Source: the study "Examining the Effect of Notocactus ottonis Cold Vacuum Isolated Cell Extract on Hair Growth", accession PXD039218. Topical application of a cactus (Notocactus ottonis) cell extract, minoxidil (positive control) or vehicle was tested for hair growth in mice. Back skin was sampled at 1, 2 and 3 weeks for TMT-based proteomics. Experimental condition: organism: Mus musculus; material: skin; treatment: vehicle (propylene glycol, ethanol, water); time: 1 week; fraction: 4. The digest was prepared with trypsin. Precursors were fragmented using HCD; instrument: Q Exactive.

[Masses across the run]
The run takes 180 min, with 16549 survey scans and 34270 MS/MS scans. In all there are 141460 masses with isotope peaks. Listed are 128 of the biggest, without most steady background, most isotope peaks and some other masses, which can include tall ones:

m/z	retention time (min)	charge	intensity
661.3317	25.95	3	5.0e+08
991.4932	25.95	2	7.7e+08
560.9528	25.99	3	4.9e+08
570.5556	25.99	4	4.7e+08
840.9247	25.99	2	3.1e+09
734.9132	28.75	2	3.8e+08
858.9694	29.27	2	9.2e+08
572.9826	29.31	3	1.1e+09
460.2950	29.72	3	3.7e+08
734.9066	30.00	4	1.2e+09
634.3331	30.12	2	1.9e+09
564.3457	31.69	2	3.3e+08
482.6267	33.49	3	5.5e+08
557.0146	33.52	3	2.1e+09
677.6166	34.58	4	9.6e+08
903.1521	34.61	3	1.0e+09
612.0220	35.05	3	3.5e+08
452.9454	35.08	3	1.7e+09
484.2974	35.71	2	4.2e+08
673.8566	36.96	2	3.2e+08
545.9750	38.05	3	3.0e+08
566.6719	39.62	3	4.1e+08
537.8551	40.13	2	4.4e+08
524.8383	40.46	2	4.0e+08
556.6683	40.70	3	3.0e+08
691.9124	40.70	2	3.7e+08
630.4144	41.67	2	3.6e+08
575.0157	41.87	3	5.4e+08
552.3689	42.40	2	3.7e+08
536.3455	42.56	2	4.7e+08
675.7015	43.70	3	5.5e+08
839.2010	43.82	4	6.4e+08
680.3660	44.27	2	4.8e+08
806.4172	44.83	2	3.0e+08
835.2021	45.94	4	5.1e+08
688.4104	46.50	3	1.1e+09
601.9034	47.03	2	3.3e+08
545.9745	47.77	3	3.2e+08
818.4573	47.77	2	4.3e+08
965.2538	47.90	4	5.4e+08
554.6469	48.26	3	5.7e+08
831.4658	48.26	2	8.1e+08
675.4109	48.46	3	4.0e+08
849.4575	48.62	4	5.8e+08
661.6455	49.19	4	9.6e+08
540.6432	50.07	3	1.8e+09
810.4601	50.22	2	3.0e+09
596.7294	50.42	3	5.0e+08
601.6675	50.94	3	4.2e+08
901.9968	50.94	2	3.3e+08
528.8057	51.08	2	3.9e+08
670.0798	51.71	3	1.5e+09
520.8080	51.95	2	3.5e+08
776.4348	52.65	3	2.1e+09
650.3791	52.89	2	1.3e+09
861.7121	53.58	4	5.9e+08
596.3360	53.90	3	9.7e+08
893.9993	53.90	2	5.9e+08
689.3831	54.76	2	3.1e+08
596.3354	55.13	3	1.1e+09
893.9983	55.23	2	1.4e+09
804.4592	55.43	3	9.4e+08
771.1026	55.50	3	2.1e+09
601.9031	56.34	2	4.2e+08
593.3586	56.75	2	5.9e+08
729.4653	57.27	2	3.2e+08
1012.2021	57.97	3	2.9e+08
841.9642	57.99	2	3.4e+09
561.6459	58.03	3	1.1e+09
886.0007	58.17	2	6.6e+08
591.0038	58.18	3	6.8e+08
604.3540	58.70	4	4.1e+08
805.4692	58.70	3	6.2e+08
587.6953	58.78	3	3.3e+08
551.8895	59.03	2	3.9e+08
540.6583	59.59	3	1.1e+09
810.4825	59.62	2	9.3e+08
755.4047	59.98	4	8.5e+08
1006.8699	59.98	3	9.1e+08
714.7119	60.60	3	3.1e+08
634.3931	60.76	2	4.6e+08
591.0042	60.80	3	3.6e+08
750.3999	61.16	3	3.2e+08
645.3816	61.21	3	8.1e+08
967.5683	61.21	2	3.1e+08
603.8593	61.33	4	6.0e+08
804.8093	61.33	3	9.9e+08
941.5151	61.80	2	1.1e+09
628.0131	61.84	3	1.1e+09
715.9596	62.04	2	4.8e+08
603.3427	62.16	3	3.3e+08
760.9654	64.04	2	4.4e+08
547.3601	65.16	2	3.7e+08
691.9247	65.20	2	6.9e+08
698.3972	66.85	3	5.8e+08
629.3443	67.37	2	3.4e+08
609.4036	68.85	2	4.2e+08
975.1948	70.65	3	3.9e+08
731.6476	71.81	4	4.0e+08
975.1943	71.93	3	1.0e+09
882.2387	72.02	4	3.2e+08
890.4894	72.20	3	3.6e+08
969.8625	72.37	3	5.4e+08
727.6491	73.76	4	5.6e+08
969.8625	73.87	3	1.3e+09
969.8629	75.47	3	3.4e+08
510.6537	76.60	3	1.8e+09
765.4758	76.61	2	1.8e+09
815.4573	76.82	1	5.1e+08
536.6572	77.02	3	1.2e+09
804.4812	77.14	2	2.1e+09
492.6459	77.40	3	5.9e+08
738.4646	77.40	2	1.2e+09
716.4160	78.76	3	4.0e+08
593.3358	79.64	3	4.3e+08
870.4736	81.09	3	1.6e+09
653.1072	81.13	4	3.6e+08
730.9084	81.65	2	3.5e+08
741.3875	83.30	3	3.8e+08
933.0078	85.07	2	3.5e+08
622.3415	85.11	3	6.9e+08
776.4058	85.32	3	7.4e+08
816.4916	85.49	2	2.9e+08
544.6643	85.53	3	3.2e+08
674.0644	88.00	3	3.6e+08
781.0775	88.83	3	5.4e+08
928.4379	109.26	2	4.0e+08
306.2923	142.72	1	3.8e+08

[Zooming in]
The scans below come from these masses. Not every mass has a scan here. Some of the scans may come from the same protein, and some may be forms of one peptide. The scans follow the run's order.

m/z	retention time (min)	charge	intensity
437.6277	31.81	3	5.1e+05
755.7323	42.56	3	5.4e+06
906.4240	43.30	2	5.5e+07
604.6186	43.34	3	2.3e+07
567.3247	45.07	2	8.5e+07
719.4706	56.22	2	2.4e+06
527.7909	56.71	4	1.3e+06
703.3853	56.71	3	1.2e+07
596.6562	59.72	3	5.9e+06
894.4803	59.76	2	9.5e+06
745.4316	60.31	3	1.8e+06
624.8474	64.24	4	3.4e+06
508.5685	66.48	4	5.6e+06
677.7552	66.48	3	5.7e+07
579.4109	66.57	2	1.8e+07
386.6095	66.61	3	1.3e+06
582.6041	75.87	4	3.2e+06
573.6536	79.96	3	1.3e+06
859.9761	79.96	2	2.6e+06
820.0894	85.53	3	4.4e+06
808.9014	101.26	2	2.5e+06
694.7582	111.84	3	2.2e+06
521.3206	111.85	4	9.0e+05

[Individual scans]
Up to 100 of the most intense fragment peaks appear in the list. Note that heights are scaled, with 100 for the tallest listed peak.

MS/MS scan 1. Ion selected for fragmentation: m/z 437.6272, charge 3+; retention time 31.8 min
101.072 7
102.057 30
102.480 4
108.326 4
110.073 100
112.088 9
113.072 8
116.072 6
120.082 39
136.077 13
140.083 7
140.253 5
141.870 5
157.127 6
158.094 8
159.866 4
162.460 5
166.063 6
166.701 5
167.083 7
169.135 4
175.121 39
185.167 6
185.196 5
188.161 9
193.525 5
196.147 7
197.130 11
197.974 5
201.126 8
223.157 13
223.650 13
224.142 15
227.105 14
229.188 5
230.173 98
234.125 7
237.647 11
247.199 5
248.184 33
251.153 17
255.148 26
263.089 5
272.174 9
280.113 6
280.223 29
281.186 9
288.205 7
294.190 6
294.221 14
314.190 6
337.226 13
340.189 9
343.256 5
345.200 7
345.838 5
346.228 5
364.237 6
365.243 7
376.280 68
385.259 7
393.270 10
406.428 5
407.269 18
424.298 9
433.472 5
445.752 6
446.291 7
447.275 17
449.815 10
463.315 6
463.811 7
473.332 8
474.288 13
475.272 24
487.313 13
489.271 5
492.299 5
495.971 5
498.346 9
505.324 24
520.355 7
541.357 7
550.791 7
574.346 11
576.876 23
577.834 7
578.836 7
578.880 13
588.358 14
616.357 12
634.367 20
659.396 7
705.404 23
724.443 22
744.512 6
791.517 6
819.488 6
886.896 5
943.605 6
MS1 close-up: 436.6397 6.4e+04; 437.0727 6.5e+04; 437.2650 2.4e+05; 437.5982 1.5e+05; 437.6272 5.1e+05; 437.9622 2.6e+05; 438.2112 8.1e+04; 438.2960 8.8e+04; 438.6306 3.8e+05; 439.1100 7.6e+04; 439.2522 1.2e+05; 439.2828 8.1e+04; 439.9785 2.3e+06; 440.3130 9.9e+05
Best hit: (tmt)-K(tmt)PEIIPR 90%
Assignments: immonium E 102.057, immonium R-NH3 112.088, y1-NH3 158.094, y1 175.121, cleaved tag 230.173, y2-NH3 255.148, y2 272.174, b1++ 294.221, y3 385.259, b3++ 407.269, b4++ 463.811, y4 498.346, b5++ 520.355, y6 724.443

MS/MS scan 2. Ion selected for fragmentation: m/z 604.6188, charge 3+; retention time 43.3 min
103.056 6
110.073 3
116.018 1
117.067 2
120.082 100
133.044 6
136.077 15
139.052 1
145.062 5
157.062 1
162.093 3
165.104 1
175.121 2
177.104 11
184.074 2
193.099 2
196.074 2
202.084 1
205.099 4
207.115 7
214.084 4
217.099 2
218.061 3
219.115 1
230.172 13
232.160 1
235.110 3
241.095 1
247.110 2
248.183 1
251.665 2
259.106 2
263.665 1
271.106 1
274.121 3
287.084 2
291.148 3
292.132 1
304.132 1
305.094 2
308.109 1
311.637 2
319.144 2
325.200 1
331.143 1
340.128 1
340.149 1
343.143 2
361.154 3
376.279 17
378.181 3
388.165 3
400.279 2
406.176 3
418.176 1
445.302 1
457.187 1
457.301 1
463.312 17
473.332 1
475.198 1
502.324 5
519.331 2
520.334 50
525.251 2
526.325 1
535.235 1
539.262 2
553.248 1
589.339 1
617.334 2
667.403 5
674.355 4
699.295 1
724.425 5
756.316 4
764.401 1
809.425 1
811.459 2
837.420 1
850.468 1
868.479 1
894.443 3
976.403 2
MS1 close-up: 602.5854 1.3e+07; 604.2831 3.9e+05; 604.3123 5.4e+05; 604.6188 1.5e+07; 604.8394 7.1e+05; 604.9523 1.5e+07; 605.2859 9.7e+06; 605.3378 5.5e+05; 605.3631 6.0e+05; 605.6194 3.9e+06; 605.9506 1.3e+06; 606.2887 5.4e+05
Best hit: FSGGGFC(cam)GSSGSGFGSK(tmt) 99%
Assignments: SG-CO internal 117.067, immonium F 120.082, immonium C(cam) 133.044, SG internal 145.062, GF-CO internal 177.104, SGG-H2O internal 184.074, SGG internal 202.084, GF internal 205.099, a2 207.115, b2-H2O 217.099, C(cam)G internal 218.061, cleaved tag 230.172, y2++ 232.160, b2 235.110, y3-H2O++ 251.665, SGGG internal 259.106, b3-H2O 274.121, C(cam)GS-H2O internal 287.084, b3 292.132, C(cam)GS internal 305.094, FC(cam) internal 308.109, GGGF internal 319.144, y4-H2O++ 325.200, b4-H2O 331.143, y1 376.279, a5 378.181, b5-H2O 388.165, b5 406.176, y2-H2O 445.302, y2 463.312, y3-H2O 502.324, y3 520.334, a6 525.251, b6-H2O 535.235, b6 553.248, y4 667.403, y5 724.425, y6 811.459, y7-H2O 850.468, y7 868.479

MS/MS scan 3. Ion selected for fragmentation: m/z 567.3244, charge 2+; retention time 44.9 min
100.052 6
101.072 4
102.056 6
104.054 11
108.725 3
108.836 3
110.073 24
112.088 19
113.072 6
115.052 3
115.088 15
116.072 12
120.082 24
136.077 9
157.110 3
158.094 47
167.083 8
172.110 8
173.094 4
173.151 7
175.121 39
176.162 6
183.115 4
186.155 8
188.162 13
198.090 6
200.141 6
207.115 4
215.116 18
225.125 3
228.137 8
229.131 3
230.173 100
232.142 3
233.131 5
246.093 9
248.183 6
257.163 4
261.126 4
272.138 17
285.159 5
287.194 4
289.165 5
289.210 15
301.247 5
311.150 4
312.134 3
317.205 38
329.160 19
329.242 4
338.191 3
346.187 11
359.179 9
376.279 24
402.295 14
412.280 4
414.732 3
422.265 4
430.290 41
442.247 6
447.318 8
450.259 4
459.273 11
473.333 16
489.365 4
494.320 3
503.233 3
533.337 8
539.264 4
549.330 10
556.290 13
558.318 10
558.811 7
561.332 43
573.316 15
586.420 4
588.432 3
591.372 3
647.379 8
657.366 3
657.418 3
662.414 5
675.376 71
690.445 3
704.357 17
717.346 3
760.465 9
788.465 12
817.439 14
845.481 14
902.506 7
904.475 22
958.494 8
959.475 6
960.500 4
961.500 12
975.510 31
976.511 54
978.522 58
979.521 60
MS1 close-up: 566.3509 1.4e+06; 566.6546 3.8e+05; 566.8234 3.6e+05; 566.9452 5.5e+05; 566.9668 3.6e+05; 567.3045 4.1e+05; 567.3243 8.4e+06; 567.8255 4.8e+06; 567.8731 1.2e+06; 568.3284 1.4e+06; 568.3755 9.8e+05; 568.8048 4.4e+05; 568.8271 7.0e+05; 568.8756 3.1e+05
Best hit: (tmt)-SLMNLGGGR 99%
Assignments: immonium M 104.054, immonium R-NH3 112.088, GG internal 115.052, y1-H2O 157.110, y1-NH3 158.094, y1 175.121, NL-CO internal 200.141, y2-NH3 215.116, NL internal 228.137, cleaved tag 230.173, y2 232.142, MN internal 246.093, y3-NH3 272.138, NLG internal 285.159, y3 289.165, a1 289.210, b1 317.205, y4-NH3 329.160, y4 346.187, LMN internal 359.179, a2 402.295, b2-H2O 412.280, b2 430.290, y5-NH3 442.247, y5 459.273, a3 533.337, y6-NH3 556.290, parent-H2O++ 558.318, parent-NH3++ 558.811, b3 561.332, y6 573.316, a4 647.379, b4-H2O 657.366, b4 675.376, y7 704.357, a5 760.465, b5 788.465, y8 817.439, b6 845.481, b7 902.506

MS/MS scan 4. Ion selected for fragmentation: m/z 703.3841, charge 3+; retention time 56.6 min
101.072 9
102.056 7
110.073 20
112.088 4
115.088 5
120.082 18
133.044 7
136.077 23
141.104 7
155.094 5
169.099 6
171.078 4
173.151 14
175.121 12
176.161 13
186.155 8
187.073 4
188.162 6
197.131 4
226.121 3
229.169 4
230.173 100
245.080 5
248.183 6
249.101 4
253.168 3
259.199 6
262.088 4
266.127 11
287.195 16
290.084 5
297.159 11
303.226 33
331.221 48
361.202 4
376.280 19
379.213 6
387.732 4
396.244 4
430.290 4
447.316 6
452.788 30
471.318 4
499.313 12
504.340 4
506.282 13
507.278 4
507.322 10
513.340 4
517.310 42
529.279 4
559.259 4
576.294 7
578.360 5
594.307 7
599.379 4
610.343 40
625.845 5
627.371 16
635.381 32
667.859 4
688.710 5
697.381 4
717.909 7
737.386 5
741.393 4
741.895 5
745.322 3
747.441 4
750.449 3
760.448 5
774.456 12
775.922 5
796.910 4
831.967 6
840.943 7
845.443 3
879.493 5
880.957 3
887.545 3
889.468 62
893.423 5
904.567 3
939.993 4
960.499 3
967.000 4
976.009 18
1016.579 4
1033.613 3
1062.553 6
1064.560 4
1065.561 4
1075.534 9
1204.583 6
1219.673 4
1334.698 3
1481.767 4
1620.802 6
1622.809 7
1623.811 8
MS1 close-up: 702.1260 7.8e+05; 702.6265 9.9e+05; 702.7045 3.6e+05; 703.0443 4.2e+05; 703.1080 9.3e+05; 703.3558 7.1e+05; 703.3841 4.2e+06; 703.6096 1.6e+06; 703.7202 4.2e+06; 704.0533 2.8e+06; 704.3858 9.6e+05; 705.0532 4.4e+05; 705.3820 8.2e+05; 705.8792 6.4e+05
Best hit: (tmt)-TPAQFDADELRGAMK(tmt) 99%
Assignments: immonium Q 101.072, immonium E 102.056, immonium R-NH3 112.088, immonium F 120.082, PA-CO internal 141.104, PA internal 169.099, DA internal 187.073, cleaved tag 230.173, DE internal 245.080, PAQ internal 297.159, a1 303.226, b1 331.221, y1 376.280, y5-NH3++ 387.732, y5++ 396.244, y6++ 452.788, a3 471.318, b3 499.313, y2 507.322, y7++ 517.310, PAQFD internal 559.259, y3 578.360, a4 599.379, y9++ 610.343, b4 627.371, y4 635.381, y10++ 667.859, parent-H2O+++ 697.381, b11++ 737.386, y11++ 741.393, y11++ iso1 741.895, y5-NH3 774.456, y12-NH3++ 796.910, y13++ 840.943, y14-NH3++ 880.957, y6-NH3 887.545, b6 889.468, y6 904.567, b7 960.499, y7-NH3 1016.579, y7 1033.613, b8 1075.534, b9 1204.583, y9 1219.673, y10 1334.698, y11 1481.767

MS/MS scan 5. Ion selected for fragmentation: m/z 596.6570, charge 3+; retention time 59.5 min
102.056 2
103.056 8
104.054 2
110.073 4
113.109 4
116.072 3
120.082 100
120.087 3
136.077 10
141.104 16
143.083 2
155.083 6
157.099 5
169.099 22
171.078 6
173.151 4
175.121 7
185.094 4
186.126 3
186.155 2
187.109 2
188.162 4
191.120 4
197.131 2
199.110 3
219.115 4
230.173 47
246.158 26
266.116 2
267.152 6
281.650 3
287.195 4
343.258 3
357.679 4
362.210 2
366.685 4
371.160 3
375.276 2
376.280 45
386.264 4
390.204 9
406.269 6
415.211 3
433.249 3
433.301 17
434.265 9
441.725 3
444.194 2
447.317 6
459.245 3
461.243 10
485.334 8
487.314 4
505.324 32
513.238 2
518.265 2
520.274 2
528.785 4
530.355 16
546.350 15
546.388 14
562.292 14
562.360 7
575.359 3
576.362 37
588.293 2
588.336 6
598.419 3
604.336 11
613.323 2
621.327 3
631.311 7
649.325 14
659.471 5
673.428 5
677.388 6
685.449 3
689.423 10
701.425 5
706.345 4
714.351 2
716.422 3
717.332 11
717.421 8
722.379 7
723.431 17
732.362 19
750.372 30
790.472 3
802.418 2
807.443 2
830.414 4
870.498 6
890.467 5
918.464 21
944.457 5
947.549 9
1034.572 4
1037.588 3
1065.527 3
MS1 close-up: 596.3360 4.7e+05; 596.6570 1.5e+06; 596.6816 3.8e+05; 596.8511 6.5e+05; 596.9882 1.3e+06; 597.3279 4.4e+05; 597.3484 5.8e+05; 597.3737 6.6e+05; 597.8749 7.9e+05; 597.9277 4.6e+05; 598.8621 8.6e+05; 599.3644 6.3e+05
Best hit: (tmt)-C(cam)ATSTPAFFAEK(tmt) 99%
Assignments: immonium E 102.056, immonium F 120.082, PA-CO internal 141.104, PA internal 169.099, AF-CO internal 191.120, TP internal 199.110, AF internal 219.115, cleaved tag 230.173, a1 362.210, y1 376.280, b1 390.204, a2 433.249, b2 461.243, y2-H2O 487.314, y2 505.324, b3 562.292, y3 576.362, a4 621.327, b4-H2O 631.311, b4 649.325, a5 722.379, y4 723.431, b5-H2O 732.362, b5 750.372, y5 870.498, a7 890.467, b7 918.464, b8 1065.527

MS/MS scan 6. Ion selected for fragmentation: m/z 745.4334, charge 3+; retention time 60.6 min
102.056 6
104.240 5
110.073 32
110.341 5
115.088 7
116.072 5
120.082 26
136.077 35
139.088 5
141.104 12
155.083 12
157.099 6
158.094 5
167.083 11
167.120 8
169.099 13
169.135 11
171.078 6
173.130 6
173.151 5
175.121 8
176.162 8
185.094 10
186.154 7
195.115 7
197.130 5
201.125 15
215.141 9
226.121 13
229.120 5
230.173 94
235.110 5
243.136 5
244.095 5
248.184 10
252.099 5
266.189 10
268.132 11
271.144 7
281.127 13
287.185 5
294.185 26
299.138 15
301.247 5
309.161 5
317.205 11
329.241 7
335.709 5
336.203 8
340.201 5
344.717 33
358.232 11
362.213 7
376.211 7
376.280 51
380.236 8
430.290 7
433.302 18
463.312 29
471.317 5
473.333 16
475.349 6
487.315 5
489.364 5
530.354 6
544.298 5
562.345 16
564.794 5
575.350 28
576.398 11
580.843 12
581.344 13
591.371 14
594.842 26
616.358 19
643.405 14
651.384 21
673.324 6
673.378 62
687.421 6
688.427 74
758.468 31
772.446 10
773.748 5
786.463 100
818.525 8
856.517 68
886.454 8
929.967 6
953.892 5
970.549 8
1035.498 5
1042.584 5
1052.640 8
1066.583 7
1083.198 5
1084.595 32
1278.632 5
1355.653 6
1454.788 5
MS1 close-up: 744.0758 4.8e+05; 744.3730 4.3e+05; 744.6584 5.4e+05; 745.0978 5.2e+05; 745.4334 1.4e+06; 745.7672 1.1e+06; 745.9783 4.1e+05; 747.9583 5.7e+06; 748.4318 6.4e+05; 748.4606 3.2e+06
Best hit: (tmt)-SLGEGLPSNPPVPAPQSK(tmt) via the M+1 peak 99%
Assignments: immonium E 102.056, PA-CO internal 141.104, PS-CO internal 157.099, PS-H2O internal 167.083, PP-CO internal 167.120, PA internal 169.099, PV-CO internal 169.135, PS internal 185.094, PP internal 195.115, PV internal 197.130, PQ internal 226.121, cleaved tag 230.173, GEG internal 244.095, PSN-H2O internal 281.127, y3-H2O++ 287.185, PPV internal 294.185, PSN internal 299.138, NPP internal 309.161, b1 317.205, y4-H2O++ 335.709, y4-NH3++ 336.203, y4++ 344.717, y1 376.280, y5++ 380.236, b2 430.290, y2 463.312, b3 487.315, y9++ 575.350, y3 591.371, b4 616.358, b5 673.378, y4 688.427, a6 758.468, y13-NH3++ 772.446, b6 786.463, y6 856.517, b8 970.549, y8 1052.640, b9-H2O 1066.583, b9 1084.595

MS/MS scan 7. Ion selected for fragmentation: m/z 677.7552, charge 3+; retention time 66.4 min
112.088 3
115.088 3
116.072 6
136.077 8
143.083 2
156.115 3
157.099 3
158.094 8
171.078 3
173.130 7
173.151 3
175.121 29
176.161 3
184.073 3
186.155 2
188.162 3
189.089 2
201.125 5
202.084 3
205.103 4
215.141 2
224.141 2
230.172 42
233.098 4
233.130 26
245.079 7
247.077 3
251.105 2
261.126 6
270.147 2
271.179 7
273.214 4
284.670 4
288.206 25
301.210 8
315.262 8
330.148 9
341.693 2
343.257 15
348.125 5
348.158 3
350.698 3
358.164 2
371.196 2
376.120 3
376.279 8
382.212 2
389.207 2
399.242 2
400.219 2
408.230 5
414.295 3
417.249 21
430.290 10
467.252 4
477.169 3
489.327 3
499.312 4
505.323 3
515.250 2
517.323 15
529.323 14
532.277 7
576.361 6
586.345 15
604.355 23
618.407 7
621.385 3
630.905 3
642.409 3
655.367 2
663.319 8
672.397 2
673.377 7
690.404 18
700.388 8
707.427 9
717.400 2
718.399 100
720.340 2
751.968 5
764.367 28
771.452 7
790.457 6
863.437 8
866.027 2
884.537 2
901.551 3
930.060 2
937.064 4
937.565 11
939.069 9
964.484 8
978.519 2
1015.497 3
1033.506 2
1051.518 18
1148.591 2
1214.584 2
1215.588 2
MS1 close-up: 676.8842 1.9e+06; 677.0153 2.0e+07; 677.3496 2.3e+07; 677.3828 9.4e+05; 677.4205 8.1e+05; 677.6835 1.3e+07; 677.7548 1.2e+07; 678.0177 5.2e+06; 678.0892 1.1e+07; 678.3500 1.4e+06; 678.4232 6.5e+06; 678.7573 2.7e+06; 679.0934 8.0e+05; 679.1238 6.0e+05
Best hit: (tmt)-ALDLELK(tmt)GDIEK(tmt) 90%
Assignments: cleaved tag 230.172, a1 273.214, b1 301.210, y1 376.279, b2 414.295, y2 505.323, b3 529.323, y3 618.407, y7++ 630.905, b4 642.409, b9++ 707.427, y9++ 751.968, b5 771.452, y5 790.457, y11++ 866.027, b6 884.537
Probable co-eluting peptide: (tmt)-ISSSNPYSTVTMDELR/3 at m/z 677.02, with y1 175.121, y2 288.206, y3 417.249, b2 430.290, b3 517.323, y4 532.277, b4 604.355, y5 663.319, b5 718.399, y6 764.367, y7 863.437, y8 964.484, b7 978.519, y9 1051.518, y10 1214.584

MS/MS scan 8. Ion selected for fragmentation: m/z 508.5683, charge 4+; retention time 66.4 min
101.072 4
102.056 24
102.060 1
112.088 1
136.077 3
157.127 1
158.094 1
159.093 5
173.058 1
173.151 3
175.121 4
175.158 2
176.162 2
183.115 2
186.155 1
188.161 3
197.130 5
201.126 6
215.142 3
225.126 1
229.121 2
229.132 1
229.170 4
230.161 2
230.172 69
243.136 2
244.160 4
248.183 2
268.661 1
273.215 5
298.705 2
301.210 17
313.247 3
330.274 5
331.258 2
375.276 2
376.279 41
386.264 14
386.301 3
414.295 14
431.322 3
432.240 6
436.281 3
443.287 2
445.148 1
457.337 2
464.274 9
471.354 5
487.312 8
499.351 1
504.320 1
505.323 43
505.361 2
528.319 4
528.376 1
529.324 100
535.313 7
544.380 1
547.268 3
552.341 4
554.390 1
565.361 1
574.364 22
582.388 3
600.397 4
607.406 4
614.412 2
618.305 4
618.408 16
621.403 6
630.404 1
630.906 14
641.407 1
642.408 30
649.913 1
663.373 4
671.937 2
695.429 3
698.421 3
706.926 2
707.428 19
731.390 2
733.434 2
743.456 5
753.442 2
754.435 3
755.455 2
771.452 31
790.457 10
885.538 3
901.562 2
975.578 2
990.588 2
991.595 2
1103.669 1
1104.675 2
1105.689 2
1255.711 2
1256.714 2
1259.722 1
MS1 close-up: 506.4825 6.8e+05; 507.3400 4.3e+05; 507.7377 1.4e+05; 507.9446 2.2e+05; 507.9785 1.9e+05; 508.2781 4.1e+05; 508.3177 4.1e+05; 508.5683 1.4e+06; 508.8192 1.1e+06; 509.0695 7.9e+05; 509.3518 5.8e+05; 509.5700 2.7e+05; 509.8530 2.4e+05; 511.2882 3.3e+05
The same neutral mass as scan 7, at another charge and at about the same time. Recurring here: scan 7's b4, b5, b9++, y1, y2, y3, y5 and y7++.
Best hit: (tmt)-ALDLELK(tmt)GDIEK(tmt) 99%
Assignments: immonium E 102.056, GD internal 173.058, LD-CO internal 201.126, LE-CO internal 215.142, LE-H2O internal 225.126, LD internal 229.121, cleaved tag 230.172, LE internal 243.136, y2-H2O++ 244.160, a1 273.215, b1 301.210, y1 376.279, a2 386.301, b2 414.295, LK(tmt) internal 471.354, y2-H2O 487.312, y2 505.323, LK(tmt)G internal 528.376, b3 529.324, y6-H2O++ 565.361, y6++ 574.364, y3-H2O 600.397, a4 614.412, y3 618.408, b7++ 621.403, y7++ 630.906, b8-NH3++ 641.407, b4 642.408, b8++ 649.913, y8++ 695.429, b9-H2O++ 698.421, b9++ 707.428, y4 733.434, y9-NH3++ 743.456, b5-H2O 753.442, b10-NH3++ 755.455, b5 771.452, y5 790.457

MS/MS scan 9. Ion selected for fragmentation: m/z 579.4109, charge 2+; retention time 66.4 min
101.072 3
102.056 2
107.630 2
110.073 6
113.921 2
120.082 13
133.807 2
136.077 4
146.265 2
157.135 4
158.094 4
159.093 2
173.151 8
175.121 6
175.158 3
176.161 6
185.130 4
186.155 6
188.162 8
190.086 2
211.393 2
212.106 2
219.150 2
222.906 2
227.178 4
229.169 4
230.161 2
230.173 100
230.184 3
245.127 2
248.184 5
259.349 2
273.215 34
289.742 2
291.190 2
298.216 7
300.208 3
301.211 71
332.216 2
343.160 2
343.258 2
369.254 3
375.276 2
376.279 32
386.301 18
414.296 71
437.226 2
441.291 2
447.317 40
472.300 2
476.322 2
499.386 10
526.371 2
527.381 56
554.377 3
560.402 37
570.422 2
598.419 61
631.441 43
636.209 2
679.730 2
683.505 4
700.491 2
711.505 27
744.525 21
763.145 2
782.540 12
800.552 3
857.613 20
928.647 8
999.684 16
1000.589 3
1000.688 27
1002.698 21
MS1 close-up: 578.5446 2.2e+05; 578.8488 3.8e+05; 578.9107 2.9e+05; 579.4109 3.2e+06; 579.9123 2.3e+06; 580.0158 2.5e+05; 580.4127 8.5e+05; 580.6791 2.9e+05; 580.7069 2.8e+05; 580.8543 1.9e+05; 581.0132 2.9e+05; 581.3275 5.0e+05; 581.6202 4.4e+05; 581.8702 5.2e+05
Best hit: (tmt)-ALLALAK(tmt) 99%
Assignments: LA-CO internal 157.135, LA internal 185.130, LL internal 227.178, cleaved tag 230.173, a1 273.215, LLA internal 298.216, b1 301.211, LALA internal 369.254, y1 376.279, a2 386.301, b2 414.296, y2 447.317, a3 499.386, b3 527.381, y3 560.402, a4 570.422, b4 598.419, y4 631.441, a5 683.505, b5 711.505, y5 744.525, b6 782.540, y6 857.613

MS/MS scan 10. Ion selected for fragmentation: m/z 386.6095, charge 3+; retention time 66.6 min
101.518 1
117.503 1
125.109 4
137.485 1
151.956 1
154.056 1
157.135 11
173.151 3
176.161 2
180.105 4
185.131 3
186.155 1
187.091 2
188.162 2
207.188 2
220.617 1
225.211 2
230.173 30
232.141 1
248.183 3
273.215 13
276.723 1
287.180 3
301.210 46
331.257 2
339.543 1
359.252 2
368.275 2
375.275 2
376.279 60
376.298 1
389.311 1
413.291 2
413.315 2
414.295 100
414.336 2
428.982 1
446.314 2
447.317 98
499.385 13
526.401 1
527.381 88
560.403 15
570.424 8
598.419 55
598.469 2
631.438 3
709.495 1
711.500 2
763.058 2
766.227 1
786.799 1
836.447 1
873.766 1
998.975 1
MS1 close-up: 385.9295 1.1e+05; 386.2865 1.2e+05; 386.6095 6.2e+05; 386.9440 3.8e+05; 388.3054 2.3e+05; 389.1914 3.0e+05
The same neutral mass as scan 9, in a different charge state and at about the same time. Recurring here: that scan's b2, b3, b4, b5, y1, y2, y3 and y4.
Best hit: (tmt)-ALLALAK(tmt) 99%
Assignments: LA-CO internal 157.135, LA internal 185.131, cleaved tag 230.173, a1 273.215, b1 301.210, y1-NH3 359.252, y1 376.279, b2 414.295, y2 447.317, a3 499.385, b3 527.381, y3 560.403, a4 570.424, b4 598.419, y4 631.438, b5 711.500

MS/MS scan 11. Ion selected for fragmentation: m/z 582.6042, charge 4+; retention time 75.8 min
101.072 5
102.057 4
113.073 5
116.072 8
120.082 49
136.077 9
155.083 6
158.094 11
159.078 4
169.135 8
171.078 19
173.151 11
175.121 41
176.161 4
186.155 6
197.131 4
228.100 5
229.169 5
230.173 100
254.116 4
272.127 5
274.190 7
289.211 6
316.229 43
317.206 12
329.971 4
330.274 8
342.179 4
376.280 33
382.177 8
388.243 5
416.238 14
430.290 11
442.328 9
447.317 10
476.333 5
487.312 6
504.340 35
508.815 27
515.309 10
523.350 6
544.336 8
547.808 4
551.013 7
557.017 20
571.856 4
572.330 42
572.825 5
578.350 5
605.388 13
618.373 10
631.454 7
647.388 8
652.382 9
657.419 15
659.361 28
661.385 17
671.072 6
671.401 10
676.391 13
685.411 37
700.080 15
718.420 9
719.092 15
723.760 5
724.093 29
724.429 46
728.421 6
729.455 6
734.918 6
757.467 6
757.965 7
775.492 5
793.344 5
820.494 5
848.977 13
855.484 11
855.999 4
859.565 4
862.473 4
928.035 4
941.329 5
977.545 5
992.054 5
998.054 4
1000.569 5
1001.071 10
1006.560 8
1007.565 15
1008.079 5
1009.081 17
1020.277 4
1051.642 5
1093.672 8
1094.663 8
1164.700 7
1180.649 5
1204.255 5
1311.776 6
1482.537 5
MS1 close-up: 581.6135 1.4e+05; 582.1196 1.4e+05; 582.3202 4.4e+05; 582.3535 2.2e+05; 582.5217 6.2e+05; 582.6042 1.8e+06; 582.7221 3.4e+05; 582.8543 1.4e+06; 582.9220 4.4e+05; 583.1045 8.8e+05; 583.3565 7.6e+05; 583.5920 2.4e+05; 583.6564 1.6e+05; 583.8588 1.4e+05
Best hit: (tmt)-SLNDK(tmt)FASFIDK(tmt)VR 99%
Assignments: immonium F 120.082, y1-NH3 158.094, y1 175.121, cleaved tag 230.173, y2 274.190, a1 289.211, y3++ 316.229, b1 317.206, b2 430.290, b5++ 508.815, b3 544.336, y10+++ 557.017, parent-NH3++++ 578.350, y3 631.454, y9-H2O++ 647.388, b8-H2O++ 652.382, b4 659.361, b8++ 661.385, y13+++ 671.072, y13+++ iso1 671.401, b12+++ 685.411, y4-NH3 729.455, b9++ 734.918, b11++ 848.977, y5 859.565, y7 1093.672, y8 1164.700, y9 1311.776

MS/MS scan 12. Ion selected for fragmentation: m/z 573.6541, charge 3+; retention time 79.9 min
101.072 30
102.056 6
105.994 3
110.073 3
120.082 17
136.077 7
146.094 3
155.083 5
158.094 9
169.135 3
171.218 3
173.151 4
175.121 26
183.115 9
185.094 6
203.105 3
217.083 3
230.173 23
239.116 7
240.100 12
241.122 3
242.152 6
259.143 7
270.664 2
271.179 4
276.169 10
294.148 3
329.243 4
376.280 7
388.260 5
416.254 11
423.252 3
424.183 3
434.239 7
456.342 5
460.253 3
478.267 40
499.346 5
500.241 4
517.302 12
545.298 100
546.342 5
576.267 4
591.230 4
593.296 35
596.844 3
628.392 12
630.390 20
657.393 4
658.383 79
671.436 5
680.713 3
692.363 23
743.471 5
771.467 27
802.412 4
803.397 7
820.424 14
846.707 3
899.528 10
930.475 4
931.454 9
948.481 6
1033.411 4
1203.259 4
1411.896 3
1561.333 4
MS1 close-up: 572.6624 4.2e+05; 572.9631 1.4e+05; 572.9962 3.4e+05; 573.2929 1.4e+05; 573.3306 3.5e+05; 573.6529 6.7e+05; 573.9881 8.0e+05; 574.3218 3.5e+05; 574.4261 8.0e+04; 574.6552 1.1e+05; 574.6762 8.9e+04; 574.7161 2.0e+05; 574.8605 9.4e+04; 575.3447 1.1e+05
Best hit: (tmt)-WELLQQVDTTTR 99%
Assignments: immonium Q 101.072, immonium E 102.056, y1-NH3 158.094, y1 175.121, TT-H2O internal 185.094, TT internal 203.105, DT internal 217.083, cleaved tag 230.173, LQ internal 242.152, y2-NH3 259.143, y2 276.169, a1 388.260, b1 416.254, y4-H2O 460.253, y4 478.267, a2 517.302, b2 545.298, y5-NH3 576.267, y5 593.296, a3 630.390, b3 658.383, y6 692.363, a4 743.471, b4 771.467, y7-H2O 802.412, y7-NH3 803.397, y7 820.424, b5 899.528, y8-H2O 930.475, y8-NH3 931.454, y8 948.481

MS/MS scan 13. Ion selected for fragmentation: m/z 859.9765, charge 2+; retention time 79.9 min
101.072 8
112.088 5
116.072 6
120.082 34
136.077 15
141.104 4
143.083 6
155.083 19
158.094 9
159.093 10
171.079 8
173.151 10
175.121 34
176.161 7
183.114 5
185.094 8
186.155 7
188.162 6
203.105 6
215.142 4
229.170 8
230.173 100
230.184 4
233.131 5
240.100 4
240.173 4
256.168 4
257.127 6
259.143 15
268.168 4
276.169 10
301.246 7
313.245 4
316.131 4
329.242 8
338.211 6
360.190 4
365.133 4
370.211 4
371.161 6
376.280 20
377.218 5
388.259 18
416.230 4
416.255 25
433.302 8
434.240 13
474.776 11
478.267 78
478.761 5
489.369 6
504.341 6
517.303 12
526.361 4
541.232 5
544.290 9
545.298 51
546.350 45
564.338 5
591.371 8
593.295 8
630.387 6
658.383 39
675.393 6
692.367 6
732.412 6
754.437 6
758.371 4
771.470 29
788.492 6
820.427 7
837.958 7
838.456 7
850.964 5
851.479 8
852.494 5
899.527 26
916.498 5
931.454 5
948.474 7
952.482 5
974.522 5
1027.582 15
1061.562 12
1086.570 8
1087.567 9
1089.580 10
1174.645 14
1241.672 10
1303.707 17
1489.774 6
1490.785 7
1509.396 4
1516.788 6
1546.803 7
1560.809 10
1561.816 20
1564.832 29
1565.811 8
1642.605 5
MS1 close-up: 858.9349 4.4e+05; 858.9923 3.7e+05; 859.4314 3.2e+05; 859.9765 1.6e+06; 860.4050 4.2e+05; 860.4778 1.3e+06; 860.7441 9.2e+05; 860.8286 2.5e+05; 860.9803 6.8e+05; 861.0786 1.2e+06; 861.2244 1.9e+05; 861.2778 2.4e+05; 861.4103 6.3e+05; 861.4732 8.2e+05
Same neutral mass as scan 12, at another charge and at about the same time. Shared peaks include scan 12's b5, y1, y2, y4, y5, y6, y7 and y8.
Best hit: (tmt)-WELLQQVDTTTR 99%
Assignments: immonium Q 101.072, immonium R-NH3 112.088, y1-NH3 158.094, immonium W 159.093, y1 175.121, TT-H2O internal 185.094, TT internal 203.105, cleaved tag 230.173, QQ internal 257.127, y2-NH3 259.143, y2 276.169, y3-NH3 360.190, LQQ internal 370.211, y3 377.218, a1 388.259, b1 416.255, y4 478.267, a2 517.303, b2 545.298, y5 593.295, a3 630.387, b3 658.383, y6 692.367, b4 771.470, y7 820.427, parent-H2O++ 850.964, b5 899.527, y8-NH3 931.454, y8 948.474, b6 1027.582, y9 1061.562, y10 1174.645, b8 1241.672, y11 1303.707

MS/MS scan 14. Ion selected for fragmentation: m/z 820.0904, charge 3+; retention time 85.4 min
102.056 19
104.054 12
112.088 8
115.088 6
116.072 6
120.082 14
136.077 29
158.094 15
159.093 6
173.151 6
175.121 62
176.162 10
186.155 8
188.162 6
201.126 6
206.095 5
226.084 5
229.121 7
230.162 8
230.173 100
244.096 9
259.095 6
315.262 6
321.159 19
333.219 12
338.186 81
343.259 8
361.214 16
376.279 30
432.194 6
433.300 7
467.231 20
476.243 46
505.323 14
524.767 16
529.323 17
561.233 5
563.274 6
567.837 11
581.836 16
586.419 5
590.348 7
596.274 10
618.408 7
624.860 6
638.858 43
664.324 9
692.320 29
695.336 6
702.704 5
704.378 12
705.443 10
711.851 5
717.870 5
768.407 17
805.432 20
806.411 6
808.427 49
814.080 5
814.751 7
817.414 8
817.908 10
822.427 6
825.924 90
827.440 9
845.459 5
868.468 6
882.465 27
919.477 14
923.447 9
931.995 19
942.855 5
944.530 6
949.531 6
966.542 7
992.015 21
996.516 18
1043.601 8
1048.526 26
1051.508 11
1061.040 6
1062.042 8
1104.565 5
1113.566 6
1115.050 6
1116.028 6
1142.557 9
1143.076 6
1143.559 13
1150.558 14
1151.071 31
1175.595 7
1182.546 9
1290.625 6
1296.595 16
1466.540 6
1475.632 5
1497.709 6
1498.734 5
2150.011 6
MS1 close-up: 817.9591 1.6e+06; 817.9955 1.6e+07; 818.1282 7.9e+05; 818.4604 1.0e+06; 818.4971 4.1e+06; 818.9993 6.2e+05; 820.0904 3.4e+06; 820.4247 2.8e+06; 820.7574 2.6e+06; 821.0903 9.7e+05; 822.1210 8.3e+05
Best hit: (tmt)-MDSELK(tmt)NMQDLVEEYR 99%
Assignments: immonium E 102.056, immonium M 104.054, immonium R-NH3 112.088, immonium Y 136.077, y1-NH3 158.094, y1 175.121, DL-CO internal 201.126, DL internal 229.121, cleaved tag 230.173, QD internal 244.096, EE internal 259.095, y2-NH3 321.159, a1 333.219, y2 338.186, b1 361.214, y3 467.231, b2 476.243, b3 563.274, b6++ 581.836, y4 596.274, b7++ 638.858, a4 664.324, b4 692.320, y5 695.336, b8++ 704.378, b9++ 768.407, y6 808.427, parent-H2O+++ 814.080, b10-NH3++ 817.414, b10-NH3++ iso1 817.908, b10++ 825.924, y11++ 827.440, b11++ 882.465, y7 923.447, b12++ 931.995, y14++ 992.015, b13++ 996.516, y8 1051.508, b14++ 1061.040, y9 1182.546, y10 1296.595

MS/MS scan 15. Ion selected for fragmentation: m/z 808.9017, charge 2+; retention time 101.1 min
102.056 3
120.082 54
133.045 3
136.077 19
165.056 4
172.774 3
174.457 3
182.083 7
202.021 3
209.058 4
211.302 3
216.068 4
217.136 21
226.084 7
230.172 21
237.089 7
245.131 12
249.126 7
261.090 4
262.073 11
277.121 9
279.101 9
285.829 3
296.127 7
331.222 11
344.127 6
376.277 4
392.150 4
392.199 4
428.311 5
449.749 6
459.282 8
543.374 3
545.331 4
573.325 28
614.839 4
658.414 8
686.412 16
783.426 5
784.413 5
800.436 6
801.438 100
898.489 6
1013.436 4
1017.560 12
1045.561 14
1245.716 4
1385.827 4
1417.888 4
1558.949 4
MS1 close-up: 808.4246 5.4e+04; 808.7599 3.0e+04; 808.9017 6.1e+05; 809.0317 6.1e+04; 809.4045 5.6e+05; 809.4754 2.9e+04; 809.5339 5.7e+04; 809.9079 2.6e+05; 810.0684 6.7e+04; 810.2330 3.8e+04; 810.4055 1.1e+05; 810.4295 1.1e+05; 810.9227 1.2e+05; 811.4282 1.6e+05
Best hit: (tmt)-TQNLDPFFENY 99%
Assignments: immonium E 102.056, immonium F 120.082, immonium Y 136.077, y1 182.083, PF-CO internal 217.136, cleaved tag 230.172, PF internal 245.131, FE-CO internal 249.126, FE internal 277.121, y2-NH3 279.101, y2 296.127, b1 331.222, PFF internal 392.199, b2 459.282, a3 545.331, b3 573.325, a4 658.414, b4 686.412, b5-H2O 783.426, b5-NH3 784.413, b5 801.438, b6 898.489, a7 1017.560, b7 1045.561

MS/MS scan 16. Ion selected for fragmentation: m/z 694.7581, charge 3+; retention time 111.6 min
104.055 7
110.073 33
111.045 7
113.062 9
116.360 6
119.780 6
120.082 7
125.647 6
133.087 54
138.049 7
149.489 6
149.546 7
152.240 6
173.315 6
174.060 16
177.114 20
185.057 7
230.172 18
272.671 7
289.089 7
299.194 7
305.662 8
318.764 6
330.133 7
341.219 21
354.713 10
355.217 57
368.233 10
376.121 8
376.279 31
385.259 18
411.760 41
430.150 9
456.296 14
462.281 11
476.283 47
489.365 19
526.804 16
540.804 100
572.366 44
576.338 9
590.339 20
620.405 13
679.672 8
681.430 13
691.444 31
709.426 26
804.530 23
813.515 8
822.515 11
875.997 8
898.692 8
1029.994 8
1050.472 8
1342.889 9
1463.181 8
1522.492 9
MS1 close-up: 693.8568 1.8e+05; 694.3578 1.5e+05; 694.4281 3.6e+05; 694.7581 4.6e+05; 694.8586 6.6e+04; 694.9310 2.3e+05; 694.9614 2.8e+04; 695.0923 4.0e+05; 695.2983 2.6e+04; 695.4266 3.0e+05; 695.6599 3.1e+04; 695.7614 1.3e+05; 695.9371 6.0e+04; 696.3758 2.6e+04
Best hit: (tmt)-ALTGHLEEVVLAMLK(tmt) 99%
Assignments: immonium M 104.055, immonium H 110.073, cleaved tag 230.172, b5++ 355.217, y1 376.279, b6++ 411.760, b7++ 476.283, y2 489.365, b8++ 540.804, b4 572.366, b9++ 590.339, y3 620.405, a5 681.430, y4 691.444, b5 709.426, y5 804.530, b6 822.515

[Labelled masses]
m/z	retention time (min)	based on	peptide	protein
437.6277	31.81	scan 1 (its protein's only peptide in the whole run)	(tmt)-K(tmt)PEIIPR	Sh3d19 (rests on one peptide)
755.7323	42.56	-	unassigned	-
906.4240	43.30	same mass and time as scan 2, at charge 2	FSGGGFC(cam)GSSGSGFGSK(tmt)	Krt1 (or a close relative)
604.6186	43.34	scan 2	FSGGGFC(cam)GSSGSGFGSK(tmt)	Krt1 (or a close relative)
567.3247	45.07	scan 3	(tmt)-SLMNLGGGR	Krt1 (or a close relative)
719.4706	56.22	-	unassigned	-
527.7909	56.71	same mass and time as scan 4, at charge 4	(tmt)-TPAQFDADELRGAMK(tmt)	Anxa1
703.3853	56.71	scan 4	(tmt)-TPAQFDADELRGAMK(tmt)	Anxa1
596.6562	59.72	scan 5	(tmt)-C(cam)ATSTPAFFAEK(tmt)	Anxa1
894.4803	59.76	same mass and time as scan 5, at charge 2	(tmt)-C(cam)ATSTPAFFAEK(tmt)	Anxa1
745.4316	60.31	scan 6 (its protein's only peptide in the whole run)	(tmt)-SLGEGLPSNPPVPAPQSK(tmt) via the M+1 peak	Sh3d19 (rests on one peptide)
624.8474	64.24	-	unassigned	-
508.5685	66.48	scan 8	(tmt)-ALDLELK(tmt)GDIEK(tmt)	Anxa1
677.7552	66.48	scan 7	(tmt)-ALDLELK(tmt)GDIEK(tmt)	Anxa1
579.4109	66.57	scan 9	(tmt)-ALLALAK(tmt)	Anxa1 (or a close relative)
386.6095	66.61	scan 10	(tmt)-ALLALAK(tmt)	Anxa1 (or a close relative)
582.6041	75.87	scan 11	(tmt)-SLNDK(tmt)FASFIDK(tmt)VR	Krt1 (or a close relative)
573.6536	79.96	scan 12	(tmt)-WELLQQVDTTTR	Krt1 (or a close relative)
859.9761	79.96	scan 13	(tmt)-WELLQQVDTTTR	Krt1 (or a close relative)
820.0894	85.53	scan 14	(tmt)-MDSELK(tmt)NMQDLVEEYR	Krt1 (or a close relative)
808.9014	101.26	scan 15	(tmt)-TQNLDPFFENY	Krt1 (or a close relative)
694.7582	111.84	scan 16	(tmt)-ALTGHLEEVVLAMLK(tmt)	Anxa1
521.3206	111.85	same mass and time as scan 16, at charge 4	(tmt)-ALTGHLEEVVLAMLK(tmt)	Anxa1

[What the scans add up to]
- Scans 1 and 6: 2 peptides of SH3 domain-containing protein 19 (Sh3d19, Q91X43, Mus musculus). These scans cover residues 34-40 and 181-198 of its 789 residues.
- Scans 2, 3, 11, 12, 13, 14 and 15: 6 peptides of Keratin, type II cytoskeletal 1 (Krt1, P04104, Mus musculus). These scans cover residues 50-75, 194-207, 220-242 and 260-275 of its 637 residues.
- Scans 4, 5, 7, 8, 9, 10 and 16: 5 peptides of Annexin A1 (Anxa1, P10107, Mus musculus). These scans cover residues 99-128, 179-185, 251-262 and 270-281 of its 346 residues. 1 of the peptides could also come from a close relative.